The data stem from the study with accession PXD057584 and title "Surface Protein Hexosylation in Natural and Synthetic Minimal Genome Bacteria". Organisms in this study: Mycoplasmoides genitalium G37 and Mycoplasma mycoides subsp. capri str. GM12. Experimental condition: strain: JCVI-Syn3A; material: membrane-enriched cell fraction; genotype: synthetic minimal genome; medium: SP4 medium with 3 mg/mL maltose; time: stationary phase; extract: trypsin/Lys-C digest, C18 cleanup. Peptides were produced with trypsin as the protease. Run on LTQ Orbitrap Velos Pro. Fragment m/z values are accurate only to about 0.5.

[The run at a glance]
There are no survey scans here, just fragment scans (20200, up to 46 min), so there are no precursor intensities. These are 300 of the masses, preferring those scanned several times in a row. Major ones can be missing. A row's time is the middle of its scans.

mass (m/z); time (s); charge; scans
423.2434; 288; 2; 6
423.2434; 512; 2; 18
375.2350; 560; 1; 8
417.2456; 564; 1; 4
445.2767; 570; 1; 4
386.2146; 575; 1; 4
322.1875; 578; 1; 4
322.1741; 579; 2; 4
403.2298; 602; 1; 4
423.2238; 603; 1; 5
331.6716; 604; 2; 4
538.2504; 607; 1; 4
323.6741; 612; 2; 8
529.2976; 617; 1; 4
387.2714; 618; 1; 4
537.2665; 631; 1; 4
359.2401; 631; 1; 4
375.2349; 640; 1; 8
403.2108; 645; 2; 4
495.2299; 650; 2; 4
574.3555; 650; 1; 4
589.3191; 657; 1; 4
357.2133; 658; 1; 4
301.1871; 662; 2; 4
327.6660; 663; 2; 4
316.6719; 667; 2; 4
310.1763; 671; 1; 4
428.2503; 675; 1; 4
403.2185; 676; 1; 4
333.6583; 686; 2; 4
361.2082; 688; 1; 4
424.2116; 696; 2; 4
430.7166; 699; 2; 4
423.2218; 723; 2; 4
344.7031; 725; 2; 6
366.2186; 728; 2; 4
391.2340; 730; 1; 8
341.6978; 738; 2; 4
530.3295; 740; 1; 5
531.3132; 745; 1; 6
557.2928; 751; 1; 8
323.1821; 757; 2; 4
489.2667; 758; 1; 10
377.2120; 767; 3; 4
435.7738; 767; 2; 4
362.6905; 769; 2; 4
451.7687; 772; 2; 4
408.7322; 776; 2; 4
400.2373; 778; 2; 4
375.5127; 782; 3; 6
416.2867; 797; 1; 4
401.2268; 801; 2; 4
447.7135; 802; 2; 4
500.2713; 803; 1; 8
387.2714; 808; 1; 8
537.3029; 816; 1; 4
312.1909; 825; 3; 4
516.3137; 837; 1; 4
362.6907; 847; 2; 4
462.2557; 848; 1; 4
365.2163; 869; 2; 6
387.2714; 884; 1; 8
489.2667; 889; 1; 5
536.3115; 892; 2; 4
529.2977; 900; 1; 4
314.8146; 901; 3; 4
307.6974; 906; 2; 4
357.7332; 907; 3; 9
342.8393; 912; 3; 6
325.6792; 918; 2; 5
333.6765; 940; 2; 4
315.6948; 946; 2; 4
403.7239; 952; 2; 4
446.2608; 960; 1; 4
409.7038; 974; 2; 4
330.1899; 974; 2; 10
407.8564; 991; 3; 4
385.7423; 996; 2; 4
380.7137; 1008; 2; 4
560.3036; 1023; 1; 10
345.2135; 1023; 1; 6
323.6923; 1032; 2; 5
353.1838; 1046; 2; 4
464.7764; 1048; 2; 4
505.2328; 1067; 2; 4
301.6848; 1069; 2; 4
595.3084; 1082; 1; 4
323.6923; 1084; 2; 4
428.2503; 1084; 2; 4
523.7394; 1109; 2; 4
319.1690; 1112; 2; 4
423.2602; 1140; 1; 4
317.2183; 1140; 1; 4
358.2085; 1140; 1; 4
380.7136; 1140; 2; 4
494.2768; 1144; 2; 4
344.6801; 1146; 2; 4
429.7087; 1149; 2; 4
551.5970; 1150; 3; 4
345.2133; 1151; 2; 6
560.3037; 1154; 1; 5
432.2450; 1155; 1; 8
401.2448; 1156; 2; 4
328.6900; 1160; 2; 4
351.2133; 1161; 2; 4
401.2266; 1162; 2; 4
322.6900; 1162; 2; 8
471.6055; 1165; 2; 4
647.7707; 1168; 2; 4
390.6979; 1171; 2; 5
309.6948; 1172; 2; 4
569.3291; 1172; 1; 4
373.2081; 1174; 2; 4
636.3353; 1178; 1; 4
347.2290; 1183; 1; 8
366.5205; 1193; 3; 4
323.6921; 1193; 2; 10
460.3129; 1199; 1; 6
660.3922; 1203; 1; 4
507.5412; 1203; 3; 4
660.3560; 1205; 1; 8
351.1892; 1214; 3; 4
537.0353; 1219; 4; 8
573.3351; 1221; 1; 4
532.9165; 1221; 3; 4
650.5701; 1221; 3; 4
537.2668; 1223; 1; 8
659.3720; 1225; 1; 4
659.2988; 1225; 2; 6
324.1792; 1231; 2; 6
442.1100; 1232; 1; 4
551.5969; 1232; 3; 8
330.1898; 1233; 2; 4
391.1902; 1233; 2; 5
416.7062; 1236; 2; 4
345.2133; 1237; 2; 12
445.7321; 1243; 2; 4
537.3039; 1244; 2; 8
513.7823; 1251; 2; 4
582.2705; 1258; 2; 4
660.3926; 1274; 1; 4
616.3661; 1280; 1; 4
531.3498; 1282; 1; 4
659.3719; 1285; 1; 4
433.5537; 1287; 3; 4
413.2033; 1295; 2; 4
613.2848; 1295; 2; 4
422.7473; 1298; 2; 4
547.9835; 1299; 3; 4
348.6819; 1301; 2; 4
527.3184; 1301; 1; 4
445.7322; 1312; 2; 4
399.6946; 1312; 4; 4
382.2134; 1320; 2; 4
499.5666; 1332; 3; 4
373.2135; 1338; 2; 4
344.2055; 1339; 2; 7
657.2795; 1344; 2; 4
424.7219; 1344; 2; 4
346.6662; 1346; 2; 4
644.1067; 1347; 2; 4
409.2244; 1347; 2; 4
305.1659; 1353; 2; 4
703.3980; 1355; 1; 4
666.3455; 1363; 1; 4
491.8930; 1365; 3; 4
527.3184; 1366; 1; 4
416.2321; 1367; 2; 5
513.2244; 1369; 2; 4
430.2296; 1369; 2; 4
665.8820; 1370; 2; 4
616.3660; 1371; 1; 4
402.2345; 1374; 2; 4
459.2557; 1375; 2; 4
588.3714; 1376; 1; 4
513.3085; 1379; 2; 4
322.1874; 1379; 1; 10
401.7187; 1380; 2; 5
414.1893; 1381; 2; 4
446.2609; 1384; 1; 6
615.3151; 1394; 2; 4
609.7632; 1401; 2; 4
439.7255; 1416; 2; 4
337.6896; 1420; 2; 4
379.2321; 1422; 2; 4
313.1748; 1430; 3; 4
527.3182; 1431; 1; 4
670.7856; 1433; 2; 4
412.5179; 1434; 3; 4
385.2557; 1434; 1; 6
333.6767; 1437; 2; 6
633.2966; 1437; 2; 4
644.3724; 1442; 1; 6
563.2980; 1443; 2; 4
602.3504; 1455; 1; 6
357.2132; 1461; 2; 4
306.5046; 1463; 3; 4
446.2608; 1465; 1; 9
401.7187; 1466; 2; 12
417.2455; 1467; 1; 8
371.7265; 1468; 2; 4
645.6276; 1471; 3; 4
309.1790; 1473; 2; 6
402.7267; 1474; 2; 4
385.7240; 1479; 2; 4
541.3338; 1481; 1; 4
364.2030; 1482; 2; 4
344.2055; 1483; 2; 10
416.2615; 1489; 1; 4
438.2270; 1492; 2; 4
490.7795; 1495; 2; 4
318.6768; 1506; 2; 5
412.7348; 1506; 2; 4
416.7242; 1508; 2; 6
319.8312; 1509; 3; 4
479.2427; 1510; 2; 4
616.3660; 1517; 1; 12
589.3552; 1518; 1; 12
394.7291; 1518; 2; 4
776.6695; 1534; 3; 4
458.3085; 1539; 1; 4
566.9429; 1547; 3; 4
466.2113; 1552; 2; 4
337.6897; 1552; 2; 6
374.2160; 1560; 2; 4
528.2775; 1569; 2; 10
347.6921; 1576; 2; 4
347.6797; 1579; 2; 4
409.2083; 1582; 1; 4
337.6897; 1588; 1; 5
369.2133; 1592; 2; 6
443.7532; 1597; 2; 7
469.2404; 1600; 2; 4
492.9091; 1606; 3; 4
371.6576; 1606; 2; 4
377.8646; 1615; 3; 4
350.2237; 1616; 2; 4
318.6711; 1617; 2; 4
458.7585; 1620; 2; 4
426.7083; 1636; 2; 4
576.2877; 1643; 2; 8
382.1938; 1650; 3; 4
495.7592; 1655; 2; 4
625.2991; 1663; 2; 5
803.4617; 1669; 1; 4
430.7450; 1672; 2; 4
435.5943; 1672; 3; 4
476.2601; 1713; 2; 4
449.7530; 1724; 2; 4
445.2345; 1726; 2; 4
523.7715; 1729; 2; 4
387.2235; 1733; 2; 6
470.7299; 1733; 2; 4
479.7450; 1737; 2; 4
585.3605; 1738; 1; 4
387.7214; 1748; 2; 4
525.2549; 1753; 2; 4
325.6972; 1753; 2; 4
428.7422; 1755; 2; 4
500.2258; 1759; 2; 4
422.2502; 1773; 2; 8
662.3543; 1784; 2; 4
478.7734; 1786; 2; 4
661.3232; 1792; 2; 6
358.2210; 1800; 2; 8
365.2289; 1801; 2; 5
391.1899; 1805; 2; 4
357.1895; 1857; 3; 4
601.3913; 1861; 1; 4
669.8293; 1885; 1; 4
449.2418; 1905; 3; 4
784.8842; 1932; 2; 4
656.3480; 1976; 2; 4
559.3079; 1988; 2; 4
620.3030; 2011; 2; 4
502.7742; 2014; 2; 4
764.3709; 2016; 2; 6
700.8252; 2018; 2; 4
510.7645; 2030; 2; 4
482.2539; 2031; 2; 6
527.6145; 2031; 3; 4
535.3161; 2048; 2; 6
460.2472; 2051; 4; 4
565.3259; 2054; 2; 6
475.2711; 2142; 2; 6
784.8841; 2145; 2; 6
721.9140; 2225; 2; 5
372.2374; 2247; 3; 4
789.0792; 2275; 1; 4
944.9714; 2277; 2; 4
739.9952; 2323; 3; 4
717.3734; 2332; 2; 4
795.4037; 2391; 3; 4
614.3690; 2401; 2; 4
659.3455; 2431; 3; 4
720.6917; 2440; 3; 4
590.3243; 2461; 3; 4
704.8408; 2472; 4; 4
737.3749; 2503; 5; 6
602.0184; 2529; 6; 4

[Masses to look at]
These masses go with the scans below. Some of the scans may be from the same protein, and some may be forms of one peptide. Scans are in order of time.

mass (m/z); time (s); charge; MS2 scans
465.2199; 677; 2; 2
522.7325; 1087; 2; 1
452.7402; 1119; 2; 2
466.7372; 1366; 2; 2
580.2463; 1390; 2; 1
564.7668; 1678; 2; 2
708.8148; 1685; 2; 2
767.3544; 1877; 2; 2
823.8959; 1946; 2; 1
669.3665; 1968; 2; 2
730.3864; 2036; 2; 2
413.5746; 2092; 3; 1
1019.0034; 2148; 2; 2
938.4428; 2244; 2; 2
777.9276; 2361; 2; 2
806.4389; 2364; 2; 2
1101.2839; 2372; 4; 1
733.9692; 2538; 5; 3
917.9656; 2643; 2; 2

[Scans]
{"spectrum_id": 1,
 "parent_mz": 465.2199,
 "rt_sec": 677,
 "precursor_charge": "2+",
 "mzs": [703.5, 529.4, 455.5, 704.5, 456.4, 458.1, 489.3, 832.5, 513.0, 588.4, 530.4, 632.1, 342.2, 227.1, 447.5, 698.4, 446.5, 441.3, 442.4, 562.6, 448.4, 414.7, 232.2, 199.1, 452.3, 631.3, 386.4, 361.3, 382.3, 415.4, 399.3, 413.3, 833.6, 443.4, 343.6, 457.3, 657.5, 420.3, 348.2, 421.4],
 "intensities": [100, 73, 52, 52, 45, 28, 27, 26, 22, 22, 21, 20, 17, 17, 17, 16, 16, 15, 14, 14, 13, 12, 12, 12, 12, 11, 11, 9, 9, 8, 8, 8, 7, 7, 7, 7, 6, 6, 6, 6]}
Proposed peptide: PEDVQEGR (confident)
Fragment matches:
* 232.2 = y2
* 361.3 = y3
* 489.3 = y4
* 588.4 = y5
* 703.5 = y6
* 832.5 = y7
* 227.1 = b2
* 342.2 = b3
* 441.3 = b4
* 698.4 = b6
* 199.1 = a2
* 413.3 = a4
* 704.5 = y6 13C
* 833.6 = y7 13C

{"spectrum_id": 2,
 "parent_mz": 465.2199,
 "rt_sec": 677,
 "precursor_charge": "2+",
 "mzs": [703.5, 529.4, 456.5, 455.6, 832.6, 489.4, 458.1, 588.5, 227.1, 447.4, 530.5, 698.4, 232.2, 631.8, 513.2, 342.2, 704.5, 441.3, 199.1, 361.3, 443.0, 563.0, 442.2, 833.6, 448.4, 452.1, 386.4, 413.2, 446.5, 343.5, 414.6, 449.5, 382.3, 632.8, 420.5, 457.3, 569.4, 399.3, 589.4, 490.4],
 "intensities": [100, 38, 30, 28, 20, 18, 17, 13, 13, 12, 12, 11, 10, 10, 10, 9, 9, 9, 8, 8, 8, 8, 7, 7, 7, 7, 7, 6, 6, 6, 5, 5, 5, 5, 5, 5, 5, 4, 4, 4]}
Same precursor as scan 1 and at about the same time. Shared peaks include scan 1's b4, b6, y2, y3, y4, y5, y6 and y7.
Proposed peptide: PEDVQEGR (confident)
Fragment matches:
* 232.2 = y2
* 361.3 = y3
* 489.4 = y4
* 588.5 = y5
* 703.5 = y6
* 832.6 = y7
* 227.1 = b2
* 342.2 = b3
* 441.3 = b4
* 569.4 = b5
* 698.4 = b6
* 199.1 = a2
* 413.2 = a4
* 456.5 = parent-H2O++
* 490.4 = y4 13C
* 589.4 = y5 13C
* 704.5 = y6 13C
* 833.6 = y7 13C

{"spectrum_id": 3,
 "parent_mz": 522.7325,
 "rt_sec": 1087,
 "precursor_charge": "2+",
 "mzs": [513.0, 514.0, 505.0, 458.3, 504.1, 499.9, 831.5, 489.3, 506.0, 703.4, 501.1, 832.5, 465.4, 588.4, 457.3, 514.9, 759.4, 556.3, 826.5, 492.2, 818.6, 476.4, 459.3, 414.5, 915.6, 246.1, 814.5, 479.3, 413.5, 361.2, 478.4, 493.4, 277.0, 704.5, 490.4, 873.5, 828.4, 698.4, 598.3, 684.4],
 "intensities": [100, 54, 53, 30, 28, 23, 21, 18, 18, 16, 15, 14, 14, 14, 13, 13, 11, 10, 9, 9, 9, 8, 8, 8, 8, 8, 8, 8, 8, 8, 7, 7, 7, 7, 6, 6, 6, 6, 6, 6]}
Compared with scan 1, this peptide measures about 115.03 Da heavier. Recurring here: scan 1's y3, y4, y5 and y6. Moved by the same mass: that scan's b3 to 457.3 (b4 here), b4 to 556.3 (b5 here).
Proposed peptide: DPEDVQEGR (confident)
Fragment matches:
* 361.2 = y3
* 489.3 = y4
* 588.4 = y5
* 703.4 = y6
* 465.4 = y8++
* 457.3 = b4
* 556.3 = b5
* 684.4 = b6
* 814.5 = y7-H2O
* 490.4 = y4 13C
* 704.5 = y6 13C

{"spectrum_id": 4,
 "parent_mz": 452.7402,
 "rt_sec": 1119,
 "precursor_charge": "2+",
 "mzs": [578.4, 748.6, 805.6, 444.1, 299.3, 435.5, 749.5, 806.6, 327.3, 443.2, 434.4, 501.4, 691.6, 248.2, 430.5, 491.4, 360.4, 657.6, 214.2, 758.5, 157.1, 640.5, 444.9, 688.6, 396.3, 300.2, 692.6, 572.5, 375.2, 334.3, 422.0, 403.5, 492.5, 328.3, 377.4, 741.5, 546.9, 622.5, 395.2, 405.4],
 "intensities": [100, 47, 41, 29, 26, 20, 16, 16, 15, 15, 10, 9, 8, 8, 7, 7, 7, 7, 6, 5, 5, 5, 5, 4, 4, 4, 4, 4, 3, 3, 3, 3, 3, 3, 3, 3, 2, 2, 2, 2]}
Proposed peptide: VGGISNETK (confident)
Fragment matches:
* 248.2 = y2
* 377.4 = y3
* 491.4 = y4
* 578.4 = y5
* 691.6 = y6
* 748.6 = y7
* 805.6 = y8
* 403.5 = y8++
* 214.2 = b3
* 327.3 = b4
* 657.6 = b7
* 758.5 = b8
* 396.3 = b5-H2O
* 640.5 = b7-NH3
* 741.5 = b8-NH3
* 299.3 = a4
* 444.1 = parent-H2O++
* 492.5 = y4 13C
* 692.6 = y6 13C
* 749.5 = y7 13C
* 806.6 = y8 13C

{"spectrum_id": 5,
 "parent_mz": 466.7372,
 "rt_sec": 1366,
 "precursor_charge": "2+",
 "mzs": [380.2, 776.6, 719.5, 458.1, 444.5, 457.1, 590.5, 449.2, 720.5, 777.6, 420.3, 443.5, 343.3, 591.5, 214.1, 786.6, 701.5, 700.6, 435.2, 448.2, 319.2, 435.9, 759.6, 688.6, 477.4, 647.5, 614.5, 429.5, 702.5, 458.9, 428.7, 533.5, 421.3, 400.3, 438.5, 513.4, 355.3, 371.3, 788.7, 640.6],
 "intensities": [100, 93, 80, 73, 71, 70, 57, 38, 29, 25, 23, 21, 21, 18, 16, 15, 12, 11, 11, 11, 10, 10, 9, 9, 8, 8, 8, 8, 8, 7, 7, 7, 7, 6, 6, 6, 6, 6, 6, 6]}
Proposed peptide: [Carbamidomethyl]-VGEGITGDK (leaning)
Fragment matches:
* 319.2 = y3
* 420.3 = y4
* 533.5 = y5
* 590.5 = y6
* 719.5 = y7
* 776.6 = y8
* 214.1 = b2
* 343.3 = b3
* 400.3 = b4
* 513.4 = b5
* 614.5 = b6
* 786.6 = b8
* 701.5 = y7-H2O
* 759.6 = y8-NH3
* 458.1 = parent-H2O++
* 421.3 = y4 13C
* 591.5 = y6 13C
* 720.5 = y7 13C
* 777.6 = y8 13C

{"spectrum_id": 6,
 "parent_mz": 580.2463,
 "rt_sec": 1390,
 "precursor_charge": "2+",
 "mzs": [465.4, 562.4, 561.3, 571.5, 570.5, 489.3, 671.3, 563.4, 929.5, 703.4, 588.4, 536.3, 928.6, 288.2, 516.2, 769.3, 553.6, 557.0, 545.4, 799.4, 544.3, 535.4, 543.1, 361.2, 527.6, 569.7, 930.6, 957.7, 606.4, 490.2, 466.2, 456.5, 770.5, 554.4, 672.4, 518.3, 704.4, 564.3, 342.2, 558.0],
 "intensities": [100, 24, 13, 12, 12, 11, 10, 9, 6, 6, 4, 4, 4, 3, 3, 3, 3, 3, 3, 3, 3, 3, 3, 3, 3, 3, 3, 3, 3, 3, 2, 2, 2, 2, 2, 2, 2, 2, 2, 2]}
Relative to scan 3, this peptide measures about 115.03 Da heavier. The peaks in common include that scan's y3, y4, y5, y6 and y8++. Shifted by that mass: scan 3's b5 to 671.3 (b6 here), b6 to 799.4 (b7 here).
Proposed peptide: DDPEDVQEGR (confident)
Fragment matches:
* 361.2 = y3
* 489.3 = y4
* 588.4 = y5
* 703.4 = y6
* 929.5 = y8
* 465.4 = y8++
* 671.3 = b6
* 799.4 = b7
* 544.3 = a5
* 571.5 = parent-H2O++
* 490.2 = y4 13C
* 672.4 = b6 13C
* 704.4 = y6 13C
* 930.6 = y8 13C

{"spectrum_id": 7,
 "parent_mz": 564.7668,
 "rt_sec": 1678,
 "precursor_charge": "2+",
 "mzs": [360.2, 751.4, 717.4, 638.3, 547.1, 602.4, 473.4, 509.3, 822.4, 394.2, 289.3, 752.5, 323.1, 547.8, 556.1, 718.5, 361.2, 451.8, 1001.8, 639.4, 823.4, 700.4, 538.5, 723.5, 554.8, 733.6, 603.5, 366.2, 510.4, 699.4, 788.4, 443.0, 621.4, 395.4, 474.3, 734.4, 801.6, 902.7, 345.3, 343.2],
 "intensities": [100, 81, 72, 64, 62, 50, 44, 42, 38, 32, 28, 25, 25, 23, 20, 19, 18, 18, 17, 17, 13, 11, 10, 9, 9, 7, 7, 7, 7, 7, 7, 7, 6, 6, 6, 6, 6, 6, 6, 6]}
Proposed peptide: EPNADEIANR (confident)
Fragment matches:
* 289.3 = y2
* 360.2 = y3
* 473.4 = y4
* 602.4 = y5
* 717.4 = y6
* 788.4 = y7
* 451.8 = y8++
* 343.2 = y3-NH3
* 699.4 = y6-H2O
* 700.4 = y6-NH3
* 323.1 = b3-H2O
* 394.2 = b4-H2O
* 509.3 = b5-H2O
* 638.3 = b6-H2O
* 751.4 = b7-H2O
* 822.4 = b8-H2O
* 556.1 = parent-H2O++
* 361.2 = y3 13C
* 474.3 = y4 13C
* 603.5 = y5 13C
* 639.4 = b6-H2O 13C
* 718.5 = y6 13C
* 752.5 = b7-H2O 13C

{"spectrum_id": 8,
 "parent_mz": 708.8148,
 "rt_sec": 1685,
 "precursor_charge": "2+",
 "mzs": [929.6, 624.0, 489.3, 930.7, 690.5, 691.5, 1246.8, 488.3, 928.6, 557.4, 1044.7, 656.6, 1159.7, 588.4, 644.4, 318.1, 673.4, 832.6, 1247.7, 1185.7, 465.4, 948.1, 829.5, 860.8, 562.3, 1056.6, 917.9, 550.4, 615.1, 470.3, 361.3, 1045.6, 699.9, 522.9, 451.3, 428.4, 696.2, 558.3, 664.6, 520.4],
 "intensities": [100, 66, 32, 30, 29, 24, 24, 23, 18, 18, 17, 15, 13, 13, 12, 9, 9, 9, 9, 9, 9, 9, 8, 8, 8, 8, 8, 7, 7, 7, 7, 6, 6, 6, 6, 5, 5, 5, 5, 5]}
Against scan 6, the neutral mass is about 257.14 Da heavier. Recurring here: that scan's y3, y4, y5, y8 and y8++. Shifted by that mass: scan 6's b6 to 928.6 (b9 here), b7 to 1056.6 (b10 here).
Proposed peptide: AVSDDPEDVQEGR (confident)
Fragment matches:
* 361.3 = y3
* 489.3 = y4
* 588.4 = y5
* 832.6 = y7
* 929.6 = y8
* 465.4 = y8++
* 1044.7 = y9
* 522.9 = y9++
* 1159.7 = y10
* 1246.8 = y11
* 624.0 = y11++
* 673.4 = y12++
* 488.3 = b5
* 829.5 = b8
* 928.6 = b9
* 1056.6 = b10
* 1185.7 = b11
* 615.1 = y11-H2O++
* 664.6 = y12-H2O++
* 470.3 = b5-H2O
* 699.9 = parent-H2O++
* 930.7 = y8 13C
* 1045.6 = y9 13C
* 1247.7 = y11 13C

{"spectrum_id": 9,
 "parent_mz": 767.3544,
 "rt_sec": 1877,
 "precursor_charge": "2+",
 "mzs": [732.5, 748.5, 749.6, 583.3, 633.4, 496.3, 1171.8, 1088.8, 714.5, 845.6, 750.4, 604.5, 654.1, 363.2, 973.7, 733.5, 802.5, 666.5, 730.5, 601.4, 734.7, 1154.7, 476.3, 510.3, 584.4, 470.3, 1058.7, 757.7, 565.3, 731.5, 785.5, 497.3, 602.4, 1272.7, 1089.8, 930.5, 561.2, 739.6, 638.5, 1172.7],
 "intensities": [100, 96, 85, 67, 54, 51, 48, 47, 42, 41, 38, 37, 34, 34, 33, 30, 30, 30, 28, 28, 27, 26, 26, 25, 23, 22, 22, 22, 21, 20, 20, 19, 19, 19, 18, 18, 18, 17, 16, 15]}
Proposed peptide: SDNEDQIQQITDK (confident)
Fragment matches:
* 363.2 = y3
* 476.3 = y4
* 604.5 = y5
* 732.5 = y6
* 845.6 = y7
* 973.7 = y8
* 1088.8 = y9
* 666.5 = y11++
* 561.2 = b5
* 802.5 = b7
* 930.5 = b8
* 1058.7 = b9
* 1171.8 = b10
* 1272.7 = b11
* 785.5 = b7-NH3
* 1154.7 = b10-NH3
* 733.5 = y6 13C
* 1089.8 = y9 13C
* 1172.7 = b10 13C

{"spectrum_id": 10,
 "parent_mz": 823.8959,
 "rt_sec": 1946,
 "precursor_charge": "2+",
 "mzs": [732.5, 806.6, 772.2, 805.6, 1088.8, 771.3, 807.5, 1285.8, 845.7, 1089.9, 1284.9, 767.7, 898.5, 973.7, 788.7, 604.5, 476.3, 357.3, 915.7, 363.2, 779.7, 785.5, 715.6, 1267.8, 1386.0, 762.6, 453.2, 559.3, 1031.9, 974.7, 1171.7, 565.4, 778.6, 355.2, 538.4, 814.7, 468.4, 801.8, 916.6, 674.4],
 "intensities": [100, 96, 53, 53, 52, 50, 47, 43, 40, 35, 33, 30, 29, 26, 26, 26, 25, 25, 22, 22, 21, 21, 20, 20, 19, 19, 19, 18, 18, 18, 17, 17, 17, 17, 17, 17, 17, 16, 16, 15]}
Relative to scan 9, this peptide measures about 113.08 Da heavier. The peaks in common include that scan's y3, y4, y5, y6, y7, y8 and y9. Moved by the same mass: scan 9's b5 to 674.4 (b6 here), b7 to 915.7 (b8 here), b9 to 1171.7 (b10 here), b10 to 1284.9 (b11 here), b11 to 1386.0 (b12 here).
Proposed peptide: ISDNEDQIQQITDK (confident)
Fragment matches:
* 363.2 = y3
* 476.3 = y4
* 604.5 = y5
* 732.5 = y6
* 845.7 = y7
* 973.7 = y8
* 1088.8 = y9
* 767.7 = y13++
* 559.3 = b5
* 674.4 = b6
* 915.7 = b8
* 1171.7 = b10
* 1284.9 = b11
* 1386.0 = b12
* 785.5 = b7-NH3
* 898.5 = b8-NH3
* 1267.8 = b11-NH3
* 916.6 = b8 13C
* 974.7 = y8 13C
* 1089.9 = y9 13C

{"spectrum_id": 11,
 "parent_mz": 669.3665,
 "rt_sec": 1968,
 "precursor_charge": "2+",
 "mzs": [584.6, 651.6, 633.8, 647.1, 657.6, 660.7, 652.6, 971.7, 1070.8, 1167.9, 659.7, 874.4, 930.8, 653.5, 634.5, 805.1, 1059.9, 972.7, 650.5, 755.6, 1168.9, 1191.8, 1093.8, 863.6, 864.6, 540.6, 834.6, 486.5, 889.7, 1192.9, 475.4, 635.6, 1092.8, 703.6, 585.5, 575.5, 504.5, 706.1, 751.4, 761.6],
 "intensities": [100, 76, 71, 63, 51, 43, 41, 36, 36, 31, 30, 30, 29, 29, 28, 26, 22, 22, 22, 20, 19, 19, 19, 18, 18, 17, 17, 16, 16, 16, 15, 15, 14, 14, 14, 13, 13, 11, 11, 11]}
Proposed peptide: [Carbamidomethyl]-IPVHMVETINK (leaning)
Fragment matches:
* 475.4 = y4
* 703.6 = y6
* 834.6 = y7
* 971.7 = y8
* 1070.8 = y9
* 1167.9 = y10
* 584.6 = y10++
* 504.5 = b4
* 863.6 = b7
* 1191.8 = b10
* 486.5 = b4-H2O or y8++
* 660.7 = parent-H2O++
* 972.7 = y8 13C
* 1168.9 = y10 13C
* 1192.9 = b10 13C

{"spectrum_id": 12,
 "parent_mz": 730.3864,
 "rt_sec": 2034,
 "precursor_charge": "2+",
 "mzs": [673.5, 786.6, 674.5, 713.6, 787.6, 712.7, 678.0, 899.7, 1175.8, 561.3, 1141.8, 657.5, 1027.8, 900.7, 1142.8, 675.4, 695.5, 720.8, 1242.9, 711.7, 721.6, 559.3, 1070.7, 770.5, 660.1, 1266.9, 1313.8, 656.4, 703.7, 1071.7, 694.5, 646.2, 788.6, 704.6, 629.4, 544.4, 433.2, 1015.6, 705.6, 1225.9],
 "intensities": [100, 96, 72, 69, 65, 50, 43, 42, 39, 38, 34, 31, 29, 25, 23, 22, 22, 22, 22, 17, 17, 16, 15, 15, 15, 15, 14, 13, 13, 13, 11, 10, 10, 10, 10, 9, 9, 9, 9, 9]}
Proposed peptide: [Carbamidomethyl]-FNNQIINNNLAK (leaning)
Fragment matches:
* 559.3 = y5
* 673.5 = y6
* 786.6 = y7
* 899.7 = y8
* 1027.8 = y9
* 1141.8 = y10
* 433.2 = b3
* 561.3 = b4
* 1015.6 = b8
* 1313.8 = b11
* 544.4 = b4-NH3
* 656.4 = b5-H2O
* 657.5 = b5-NH3
* 770.5 = b6-NH3
* 900.7 = y8 13C
* 1142.8 = y10 13C

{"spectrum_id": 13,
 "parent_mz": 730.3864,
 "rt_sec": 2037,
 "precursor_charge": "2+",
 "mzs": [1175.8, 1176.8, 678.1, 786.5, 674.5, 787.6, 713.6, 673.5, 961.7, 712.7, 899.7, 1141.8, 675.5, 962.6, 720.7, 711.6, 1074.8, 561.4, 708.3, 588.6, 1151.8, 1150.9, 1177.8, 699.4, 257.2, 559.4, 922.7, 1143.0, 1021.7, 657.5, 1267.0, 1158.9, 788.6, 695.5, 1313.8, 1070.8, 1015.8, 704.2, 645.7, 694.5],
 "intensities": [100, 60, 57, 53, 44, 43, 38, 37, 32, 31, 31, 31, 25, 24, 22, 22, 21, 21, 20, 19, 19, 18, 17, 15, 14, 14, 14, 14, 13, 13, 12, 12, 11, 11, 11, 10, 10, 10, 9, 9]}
Proposed peptide: [Carbamidomethyl]-FNNQIINNNLAK (leaning)
Fragment matches:
* 559.4 = y5
* 673.5 = y6
* 786.5 = y7
* 899.7 = y8
* 1141.8 = y10
* 561.4 = b4
* 674.5 = b5
* 1015.8 = b8
* 1313.8 = b11
* 657.5 = b5-NH3
* 675.5 = b5 13C
* 1143.0 = y10 13C

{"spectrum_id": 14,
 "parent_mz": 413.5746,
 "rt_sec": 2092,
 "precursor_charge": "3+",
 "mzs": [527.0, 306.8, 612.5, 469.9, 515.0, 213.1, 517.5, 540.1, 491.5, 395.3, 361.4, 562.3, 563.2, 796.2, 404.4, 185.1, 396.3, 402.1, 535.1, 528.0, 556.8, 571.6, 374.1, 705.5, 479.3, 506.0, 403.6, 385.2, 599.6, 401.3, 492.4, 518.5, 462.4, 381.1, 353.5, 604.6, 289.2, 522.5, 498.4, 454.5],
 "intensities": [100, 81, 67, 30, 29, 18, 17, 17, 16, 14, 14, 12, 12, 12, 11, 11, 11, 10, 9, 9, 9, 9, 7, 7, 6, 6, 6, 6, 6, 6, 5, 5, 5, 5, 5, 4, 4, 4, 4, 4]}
Proposed peptide: PIAPLTEDVRK (confident)
Fragment matches:
* 402.1 = y3
* 517.5 = y4
* 374.1 = y6++
* 479.3 = y8++
* 515.0 = y9++
* 571.6 = y10++
* 385.2 = y3-NH3
* 562.3 = y10-H2O++
* 518.5 = y4 13C

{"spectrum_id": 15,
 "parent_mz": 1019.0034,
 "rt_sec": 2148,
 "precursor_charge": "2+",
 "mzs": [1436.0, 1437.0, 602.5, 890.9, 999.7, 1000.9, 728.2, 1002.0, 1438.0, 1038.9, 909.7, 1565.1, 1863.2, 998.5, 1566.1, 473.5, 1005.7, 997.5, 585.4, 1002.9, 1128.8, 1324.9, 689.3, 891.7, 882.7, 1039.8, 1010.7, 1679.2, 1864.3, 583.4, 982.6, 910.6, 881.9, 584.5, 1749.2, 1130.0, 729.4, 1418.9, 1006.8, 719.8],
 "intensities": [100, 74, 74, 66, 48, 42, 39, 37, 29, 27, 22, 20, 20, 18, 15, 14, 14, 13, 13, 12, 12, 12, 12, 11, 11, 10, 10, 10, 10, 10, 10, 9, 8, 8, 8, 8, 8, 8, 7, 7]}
Proposed peptide: [Gln->pyro-Glu]-QLTQELGREPNADEIANR (fairly confident)
Fragment matches:
* 473.5 = y4
* 602.5 = y5
* 999.7 = y9
* 1128.8 = y10
* 728.2 = y13++
* 583.4 = b5
* 909.7 = b8
* 1038.9 = b9
* 1436.0 = b13
* 1565.1 = b14
* 1749.2 = b16
* 1863.2 = b17
* 585.4 = y5-NH3
* 982.6 = y9-NH3
* 1324.9 = y12-NH3
* 1418.9 = b13-NH3
* 881.9 = a8
* 910.6 = b8 13C
* 1039.8 = b9 13C
* 1130.0 = y10 13C
* 1437.0 = b13 13C
* 1566.1 = b14 13C
* 1864.3 = b17 13C

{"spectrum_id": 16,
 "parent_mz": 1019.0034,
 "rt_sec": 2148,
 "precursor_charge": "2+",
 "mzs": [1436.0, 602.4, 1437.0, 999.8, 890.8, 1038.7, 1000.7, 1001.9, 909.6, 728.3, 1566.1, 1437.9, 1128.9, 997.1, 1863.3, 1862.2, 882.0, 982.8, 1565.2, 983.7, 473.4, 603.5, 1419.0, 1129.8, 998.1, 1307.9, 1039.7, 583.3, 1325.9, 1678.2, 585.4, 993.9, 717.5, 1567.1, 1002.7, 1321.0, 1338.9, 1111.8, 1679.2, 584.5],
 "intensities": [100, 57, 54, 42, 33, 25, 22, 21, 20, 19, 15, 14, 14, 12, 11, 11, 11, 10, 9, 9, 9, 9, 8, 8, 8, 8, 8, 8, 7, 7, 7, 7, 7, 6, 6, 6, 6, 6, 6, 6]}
Same precursor as scan 15 and at about the same time. Recurring here: that scan's b9, b13, b14, y4, y5, y9, y10 and y13++.
Proposed peptide: [Gln->pyro-Glu]-QLTQELGREPNADEIANR (fairly confident)
Fragment matches:
* 473.4 = y4
* 602.4 = y5
* 717.5 = y6
* 999.8 = y9
* 1128.9 = y10
* 728.3 = y13++
* 583.3 = b5
* 909.6 = b8
* 1038.7 = b9
* 1321.0 = b12
* 1436.0 = b13
* 1565.2 = b14
* 1678.2 = b15
* 585.4 = y5-NH3
* 982.8 = y9-NH3
* 1111.8 = y10-NH3
* 1566.1 = y14-H2O
* 1419.0 = b13-NH3
* 603.5 = y5 13C
* 1000.7 = y9 13C
* 1039.7 = b9 13C
* 1129.8 = y10 13C
* 1437.0 = b13 13C
* 1679.2 = b15 13C

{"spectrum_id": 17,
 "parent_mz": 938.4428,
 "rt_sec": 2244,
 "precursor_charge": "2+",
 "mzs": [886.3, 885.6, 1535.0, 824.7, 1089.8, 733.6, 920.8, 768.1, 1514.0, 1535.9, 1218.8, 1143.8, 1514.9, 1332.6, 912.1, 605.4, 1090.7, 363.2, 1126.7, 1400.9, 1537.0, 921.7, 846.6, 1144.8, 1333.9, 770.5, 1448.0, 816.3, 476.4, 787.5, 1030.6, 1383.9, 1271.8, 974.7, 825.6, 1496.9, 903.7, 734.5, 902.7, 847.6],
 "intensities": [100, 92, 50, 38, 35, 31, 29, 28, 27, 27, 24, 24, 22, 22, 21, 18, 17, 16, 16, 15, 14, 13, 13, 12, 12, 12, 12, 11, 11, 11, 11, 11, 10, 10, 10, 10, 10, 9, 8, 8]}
Compared with scan 10, the neutral mass is about 229.09 Da heavier. Recurring here: that scan's y3, y4 and y13++. Shifted by that mass: scan 10's b10 to 1400.9 (b12 here), b11 to 1514.0 (b13 here).
Proposed peptide: DLISDNEDQIQQ[Deamidated]ITDK (fairly confident)
Fragment matches:
* 363.2 = y3
* 476.4 = y4
* 605.4 = y5
* 733.6 = y6
* 846.6 = y7
* 974.7 = y8
* 1089.8 = y9
* 1218.8 = y10
* 1332.6 = y11
* 1448.0 = y12
* 1535.0 = y13
* 768.1 = y13++
* 824.7 = y14++
* 787.5 = b7
* 902.7 = b8
* 1030.6 = b9
* 1143.8 = b10
* 1271.8 = b11
* 1400.9 = b12
* 1514.0 = b13
* 770.5 = b7-NH3
* 885.6 = b8-NH3
* 1126.7 = b10-NH3
* 1383.9 = b12-NH3
* 1496.9 = b13-NH3
* 734.5 = y6 13C
* 847.6 = y7 13C
* 1090.7 = y9 13C
* 1144.8 = b10 13C
* 1514.9 = b13 13C
* 1535.9 = y13 13C

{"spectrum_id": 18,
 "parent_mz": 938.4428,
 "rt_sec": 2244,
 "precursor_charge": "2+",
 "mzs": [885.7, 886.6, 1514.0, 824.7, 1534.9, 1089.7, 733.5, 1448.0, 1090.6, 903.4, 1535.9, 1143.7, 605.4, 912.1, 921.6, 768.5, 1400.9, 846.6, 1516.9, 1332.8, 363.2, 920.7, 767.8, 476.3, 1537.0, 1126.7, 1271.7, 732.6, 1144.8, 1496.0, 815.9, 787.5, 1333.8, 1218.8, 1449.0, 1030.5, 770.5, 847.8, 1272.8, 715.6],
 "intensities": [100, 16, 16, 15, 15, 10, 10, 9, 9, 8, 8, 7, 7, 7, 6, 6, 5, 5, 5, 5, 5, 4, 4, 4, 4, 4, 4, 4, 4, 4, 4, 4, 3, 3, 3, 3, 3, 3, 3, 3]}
Same precursor as scan 17 and at about the same time. Recurring here: that scan's y6, y7, y9, y10, y11, y12, y13 and y14++.
Proposed peptide: DLISDNEDQIQQ[Deamidated]ITDK (fairly confident); or DLISDNEDQIQ[Deamidated]QITDK (doubtful)
The site of the modification is ambiguous.
Fragment matches, assuming the first:
* 363.2 = y3
* 476.3 = y4
* 605.4 = y5
* 733.5 = y6
* 846.6 = y7
* 1089.7 = y9
* 1218.8 = y10
* 1332.8 = y11
* 1448.0 = y12
* 1534.9 = y13
* 824.7 = y14++
* 787.5 = b7
* 1030.5 = b9
* 1143.7 = b10
* 1271.7 = b11
* 1400.9 = b12
* 1514.0 = b13
* 1516.9 = y13-H2O
* 770.5 = b7-NH3
* 885.7 = b8-NH3
* 1126.7 = b10-NH3
* 1496.0 = b13-H2O
* 847.8 = y7 13C
* 886.6 = b8-NH3 13C
* 1090.6 = y9 13C
* 1144.8 = b10 13C
* 1272.8 = b11 13C
* 1333.8 = y11 13C
* 1449.0 = y12 13C
* 1535.9 = y13 13C

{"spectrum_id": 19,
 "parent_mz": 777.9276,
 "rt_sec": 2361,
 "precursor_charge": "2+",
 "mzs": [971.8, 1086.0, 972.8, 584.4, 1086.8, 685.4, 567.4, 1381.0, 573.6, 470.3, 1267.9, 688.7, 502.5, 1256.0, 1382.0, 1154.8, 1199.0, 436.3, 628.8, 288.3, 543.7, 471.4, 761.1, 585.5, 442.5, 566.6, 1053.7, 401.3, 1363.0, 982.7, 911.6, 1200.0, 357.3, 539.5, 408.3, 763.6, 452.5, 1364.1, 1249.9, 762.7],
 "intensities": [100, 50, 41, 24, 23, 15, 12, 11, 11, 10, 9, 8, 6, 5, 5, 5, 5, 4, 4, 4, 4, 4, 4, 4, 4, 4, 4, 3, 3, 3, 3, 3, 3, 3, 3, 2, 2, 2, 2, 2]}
Proposed peptide: ADLGLNPVSDATLIR (confident)
Fragment matches:
* 288.3 = y2
* 502.5 = y4
* 573.6 = y5
* 688.7 = y6
* 971.8 = y9
* 1086.0 = y10
* 543.7 = y10++
* 1199.0 = y11
* 1256.0 = y12
* 628.8 = y12++
* 685.4 = y13++
* 357.3 = b4
* 470.3 = b5
* 584.4 = b6
* 982.7 = b10
* 1053.7 = b11
* 1154.8 = b12
* 1267.9 = b13
* 1381.0 = b14
* 452.5 = b5-H2O
* 566.6 = b6-H2O
* 567.4 = b6-NH3
* 762.7 = b8-H2O
* 763.6 = b8-NH3
* 1249.9 = b13-H2O
* 1363.0 = b14-H2O
* 442.5 = a5
* 471.4 = b5 13C
* 585.5 = b6 13C
* 972.8 = y9 13C
* 1086.8 = y10 13C
* 1200.0 = y11 13C
* 1364.1 = b14-H2O 13C
* 1382.0 = b14 13C

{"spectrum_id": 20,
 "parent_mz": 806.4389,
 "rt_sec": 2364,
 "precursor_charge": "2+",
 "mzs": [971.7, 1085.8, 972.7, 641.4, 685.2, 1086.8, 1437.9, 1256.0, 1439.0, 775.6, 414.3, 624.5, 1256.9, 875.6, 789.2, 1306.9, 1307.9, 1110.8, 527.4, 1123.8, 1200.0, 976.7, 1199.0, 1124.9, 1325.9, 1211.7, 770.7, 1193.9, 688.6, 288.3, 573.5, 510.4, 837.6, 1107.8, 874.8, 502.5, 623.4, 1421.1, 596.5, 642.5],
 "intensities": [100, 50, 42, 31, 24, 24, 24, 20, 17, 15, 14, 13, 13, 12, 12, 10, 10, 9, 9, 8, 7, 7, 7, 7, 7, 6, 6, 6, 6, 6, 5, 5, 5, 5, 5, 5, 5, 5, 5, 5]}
Proposed peptide: [Carbamidomethyl]-ADLGLNPVSDATLIR (doubtful); or AD[Carbamidomethyl]LGLNPVSDATLIR (doubtful)
The site of the modification is ambiguous.
Fragment matches, assuming the first:
* 288.3 = y2
* 502.5 = y4
* 573.5 = y5
* 688.6 = y6
* 775.6 = y7
* 874.8 = y8
* 971.7 = y9
* 1085.8 = y10
* 1199.0 = y11
* 1256.0 = y12
* 685.2 = y13++
* 414.3 = b4
* 527.4 = b5
* 641.4 = b6
* 837.6 = b8
* 1110.8 = b11
* 1211.7 = b12
* 1437.9 = b14
* 510.4 = b5-NH3
* 623.4 = b6-H2O
* 624.5 = b6-NH3
* 1193.9 = b12-H2O
* 1306.9 = b13-H2O
* 1421.1 = b14-NH3
* 642.5 = b6 13C
* 972.7 = y9 13C
* 1086.8 = y10 13C
* 1256.9 = y12 13C
* 1439.0 = b14 13C

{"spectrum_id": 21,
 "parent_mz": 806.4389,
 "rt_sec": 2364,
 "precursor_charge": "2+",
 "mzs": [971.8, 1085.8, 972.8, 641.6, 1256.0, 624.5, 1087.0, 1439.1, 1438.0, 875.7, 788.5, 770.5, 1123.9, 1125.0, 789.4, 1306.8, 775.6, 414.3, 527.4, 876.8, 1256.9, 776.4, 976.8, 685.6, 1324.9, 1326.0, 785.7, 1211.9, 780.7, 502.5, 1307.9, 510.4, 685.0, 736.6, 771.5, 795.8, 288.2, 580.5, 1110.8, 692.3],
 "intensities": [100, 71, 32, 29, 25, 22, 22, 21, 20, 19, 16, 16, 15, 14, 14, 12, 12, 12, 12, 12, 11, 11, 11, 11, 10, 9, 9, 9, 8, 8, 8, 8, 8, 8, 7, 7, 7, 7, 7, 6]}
Proposed peptide: [Carbamidomethyl]-ADLGLNPVSDATLIR (tentative); or AD[Carbamidomethyl]LGLNPVSDATLIR (doubtful)
The site of the modification is ambiguous.
Fragment matches, assuming the first:
* 288.2 = y2
* 502.5 = y4
* 775.6 = y7
* 971.8 = y9
* 1085.8 = y10
* 1256.0 = y12
* 685.0 = y13++
* 414.3 = b4
* 527.4 = b5
* 641.6 = b6
* 1110.8 = b11
* 1211.9 = b12
* 1324.9 = b13
* 1438.0 = b14
* 624.5 = b6-NH3
* 1306.8 = b13-H2O
* 972.8 = y9 13C
* 1087.0 = y10 13C
* 1256.9 = y12 13C
* 1326.0 = b13 13C
* 1439.1 = b14 13C

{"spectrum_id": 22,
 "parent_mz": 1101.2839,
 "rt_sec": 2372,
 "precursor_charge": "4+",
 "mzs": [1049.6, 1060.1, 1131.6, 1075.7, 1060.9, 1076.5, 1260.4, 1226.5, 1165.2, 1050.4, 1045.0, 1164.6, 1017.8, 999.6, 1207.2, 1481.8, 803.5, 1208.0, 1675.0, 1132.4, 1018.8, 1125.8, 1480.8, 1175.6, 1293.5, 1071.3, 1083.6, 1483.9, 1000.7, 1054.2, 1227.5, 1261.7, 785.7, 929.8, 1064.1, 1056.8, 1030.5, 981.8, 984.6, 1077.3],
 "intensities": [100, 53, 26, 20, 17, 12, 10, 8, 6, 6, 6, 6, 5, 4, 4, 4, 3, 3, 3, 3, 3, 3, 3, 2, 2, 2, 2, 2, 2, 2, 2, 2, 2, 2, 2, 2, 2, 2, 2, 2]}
Proposed peptide: unidentified

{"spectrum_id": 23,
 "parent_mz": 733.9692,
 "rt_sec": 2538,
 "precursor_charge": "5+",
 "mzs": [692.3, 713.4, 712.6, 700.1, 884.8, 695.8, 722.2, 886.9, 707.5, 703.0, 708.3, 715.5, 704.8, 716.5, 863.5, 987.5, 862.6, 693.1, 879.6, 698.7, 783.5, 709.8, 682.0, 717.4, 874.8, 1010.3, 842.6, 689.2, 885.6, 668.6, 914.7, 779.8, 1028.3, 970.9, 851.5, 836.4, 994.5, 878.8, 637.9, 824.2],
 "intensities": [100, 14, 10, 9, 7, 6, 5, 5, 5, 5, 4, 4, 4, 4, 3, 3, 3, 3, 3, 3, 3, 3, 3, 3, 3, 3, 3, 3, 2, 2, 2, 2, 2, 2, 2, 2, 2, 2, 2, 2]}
Proposed peptide: none found

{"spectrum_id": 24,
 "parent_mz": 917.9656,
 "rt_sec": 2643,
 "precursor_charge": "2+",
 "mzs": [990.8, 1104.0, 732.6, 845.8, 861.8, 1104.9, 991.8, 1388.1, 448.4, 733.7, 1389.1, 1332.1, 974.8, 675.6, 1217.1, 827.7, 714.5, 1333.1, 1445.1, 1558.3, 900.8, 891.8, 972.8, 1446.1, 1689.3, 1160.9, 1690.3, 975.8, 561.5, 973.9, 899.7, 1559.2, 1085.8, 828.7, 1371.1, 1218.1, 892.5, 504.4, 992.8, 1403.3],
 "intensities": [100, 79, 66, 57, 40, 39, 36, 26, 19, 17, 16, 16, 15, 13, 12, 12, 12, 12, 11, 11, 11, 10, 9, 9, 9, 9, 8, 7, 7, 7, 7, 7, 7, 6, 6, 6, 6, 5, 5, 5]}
Proposed peptide: GLDFADLIEEGNIGLMK (confident)
Fragment matches:
* 448.4 = y4
* 561.5 = y5
* 675.6 = y6
* 861.8 = y8
* 990.8 = y9
* 1104.0 = y10
* 1217.1 = y11
* 1332.1 = y12
* 504.4 = b5
* 845.8 = b8
* 974.8 = b9
* 1160.9 = b11
* 1388.1 = b13
* 1445.1 = b14
* 1558.3 = b15
* 1689.3 = b16
* 972.8 = y9-H2O
* 827.7 = b8-H2O
* 1371.1 = b13-NH3
* 714.5 = b7-H2O or y7-H2O
* 732.6 = b7 or y7
* 828.7 = b8-H2O 13C
* 975.8 = b9 13C
* 991.8 = y9 13C
* 1104.9 = y10 13C
* 1218.1 = y11 13C
* 1333.1 = y12 13C
* 1389.1 = b13 13C
* 1446.1 = b14 13C
* 1559.2 = b15 13C
* 1690.3 = b16 13C

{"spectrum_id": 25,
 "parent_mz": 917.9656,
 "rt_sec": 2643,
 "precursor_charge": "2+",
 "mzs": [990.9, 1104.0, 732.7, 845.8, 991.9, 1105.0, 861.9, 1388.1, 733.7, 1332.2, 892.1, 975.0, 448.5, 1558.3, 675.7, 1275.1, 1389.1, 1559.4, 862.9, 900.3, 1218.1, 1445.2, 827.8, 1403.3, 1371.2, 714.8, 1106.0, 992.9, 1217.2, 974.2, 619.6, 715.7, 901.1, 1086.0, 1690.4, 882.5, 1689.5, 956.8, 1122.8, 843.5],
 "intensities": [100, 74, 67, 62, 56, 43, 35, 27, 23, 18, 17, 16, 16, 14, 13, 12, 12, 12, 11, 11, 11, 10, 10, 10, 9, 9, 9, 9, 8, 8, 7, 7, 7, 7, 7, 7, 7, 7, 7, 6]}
Same precursor as scan 24 and at about the same time. Shared peaks include scan 24's b8, b9, b13, y4, y6, y8, y9 and y10.
Proposed peptide: GLDFADLIEEGNIGLMK (fairly confident)
Fragment matches:
* 448.5 = y4
* 675.7 = y6
* 861.9 = y8
* 990.9 = y9
* 1104.0 = y10
* 619.6 = b6
* 845.8 = b8
* 975.0 = b9
* 1388.1 = b13
* 827.8 = b8-H2O
* 956.8 = b9-H2O
* 714.8 = y7-H2O or b7-H2O
* 732.7 = y7 or b7
* 862.9 = y8 13C
* 991.9 = y9 13C
* 1105.0 = y10 13C
* 1389.1 = b13 13C

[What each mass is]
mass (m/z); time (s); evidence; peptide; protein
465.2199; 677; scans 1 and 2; PEDVQEGR; RNA polymerase sigma factor (A0AAE2EHJ8)
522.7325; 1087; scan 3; DPEDVQEGR; RNA polymerase sigma factor (A0AAE2EHJ8)
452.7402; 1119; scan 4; VGGISNETK; RNA polymerase sigma factor (A0AAE2EHJ8)
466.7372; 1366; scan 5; [Carbamidomethyl]-VGEGITGDK (uncertain); RNA polymerase sigma factor (A0AAE2EHJ8), if the peptide is right
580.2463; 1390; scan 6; DDPEDVQEGR; RNA polymerase sigma factor (A0AAE2EHJ8)
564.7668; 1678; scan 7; EPNADEIANR; RNA polymerase sigma factor (A0AAE2EHJ8)
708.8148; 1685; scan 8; AVSDDPEDVQEGR; RNA polymerase sigma factor (A0AAE2EHJ8)
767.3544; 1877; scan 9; SDNEDQIQQITDK; frr
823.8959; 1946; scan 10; ISDNEDQIQQITDK; frr
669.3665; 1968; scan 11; [Carbamidomethyl]-IPVHMVETINK (uncertain); RNA polymerase sigma factor (A0AAE2EHJ8), if the peptide is right
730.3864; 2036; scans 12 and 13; [Carbamidomethyl]-FNNQIINNNLAK (uncertain); RNA polymerase sigma factor (A0AAE2EHJ8), if the peptide is right
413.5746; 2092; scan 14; PIAPLTEDVRK; frr
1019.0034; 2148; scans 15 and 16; [Gln->pyro-Glu]-QLTQELGREPNADEIANR; RNA polymerase sigma factor (A0AAE2EHJ8)
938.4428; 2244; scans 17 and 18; DLISDNEDQIQQ[Deamidated]ITDK; frr
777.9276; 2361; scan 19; ADLGLNPVSDATLIR; frr
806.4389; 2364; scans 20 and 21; [Carbamidomethyl]-ADLGLNPVSDATLIR (only a guess); frr, if the peptide is right
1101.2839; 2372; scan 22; unassigned; -
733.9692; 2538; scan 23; unassigned; -
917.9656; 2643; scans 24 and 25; GLDFADLIEEGNIGLMK; RNA polymerase sigma factor (A0AAE2EHJ8)

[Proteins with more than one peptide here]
- Scans 1, 2, 3, 4, 6, 7, 8, 15, 16, 24 and 25: 8 peptides of RNA polymerase sigma factor (TS59_0515, A0AAE2EHJ8, Mycoplasma mycoides). These scans cover residues 158-166, 196-208, 230-246 and 301-318 of its 506 residues. Scans 5, 11, 12 and 13 may belong here too.
- Scans 9, 10, 14, 17, 18 and 19: 5 peptides of Ribosome-recycling factor (frr, P61306, Mycoplasma mycoides). These scans cover residues 85-99, 101-111 and 148-163 of its 182 residues. Scans 20 and 21 may belong here too.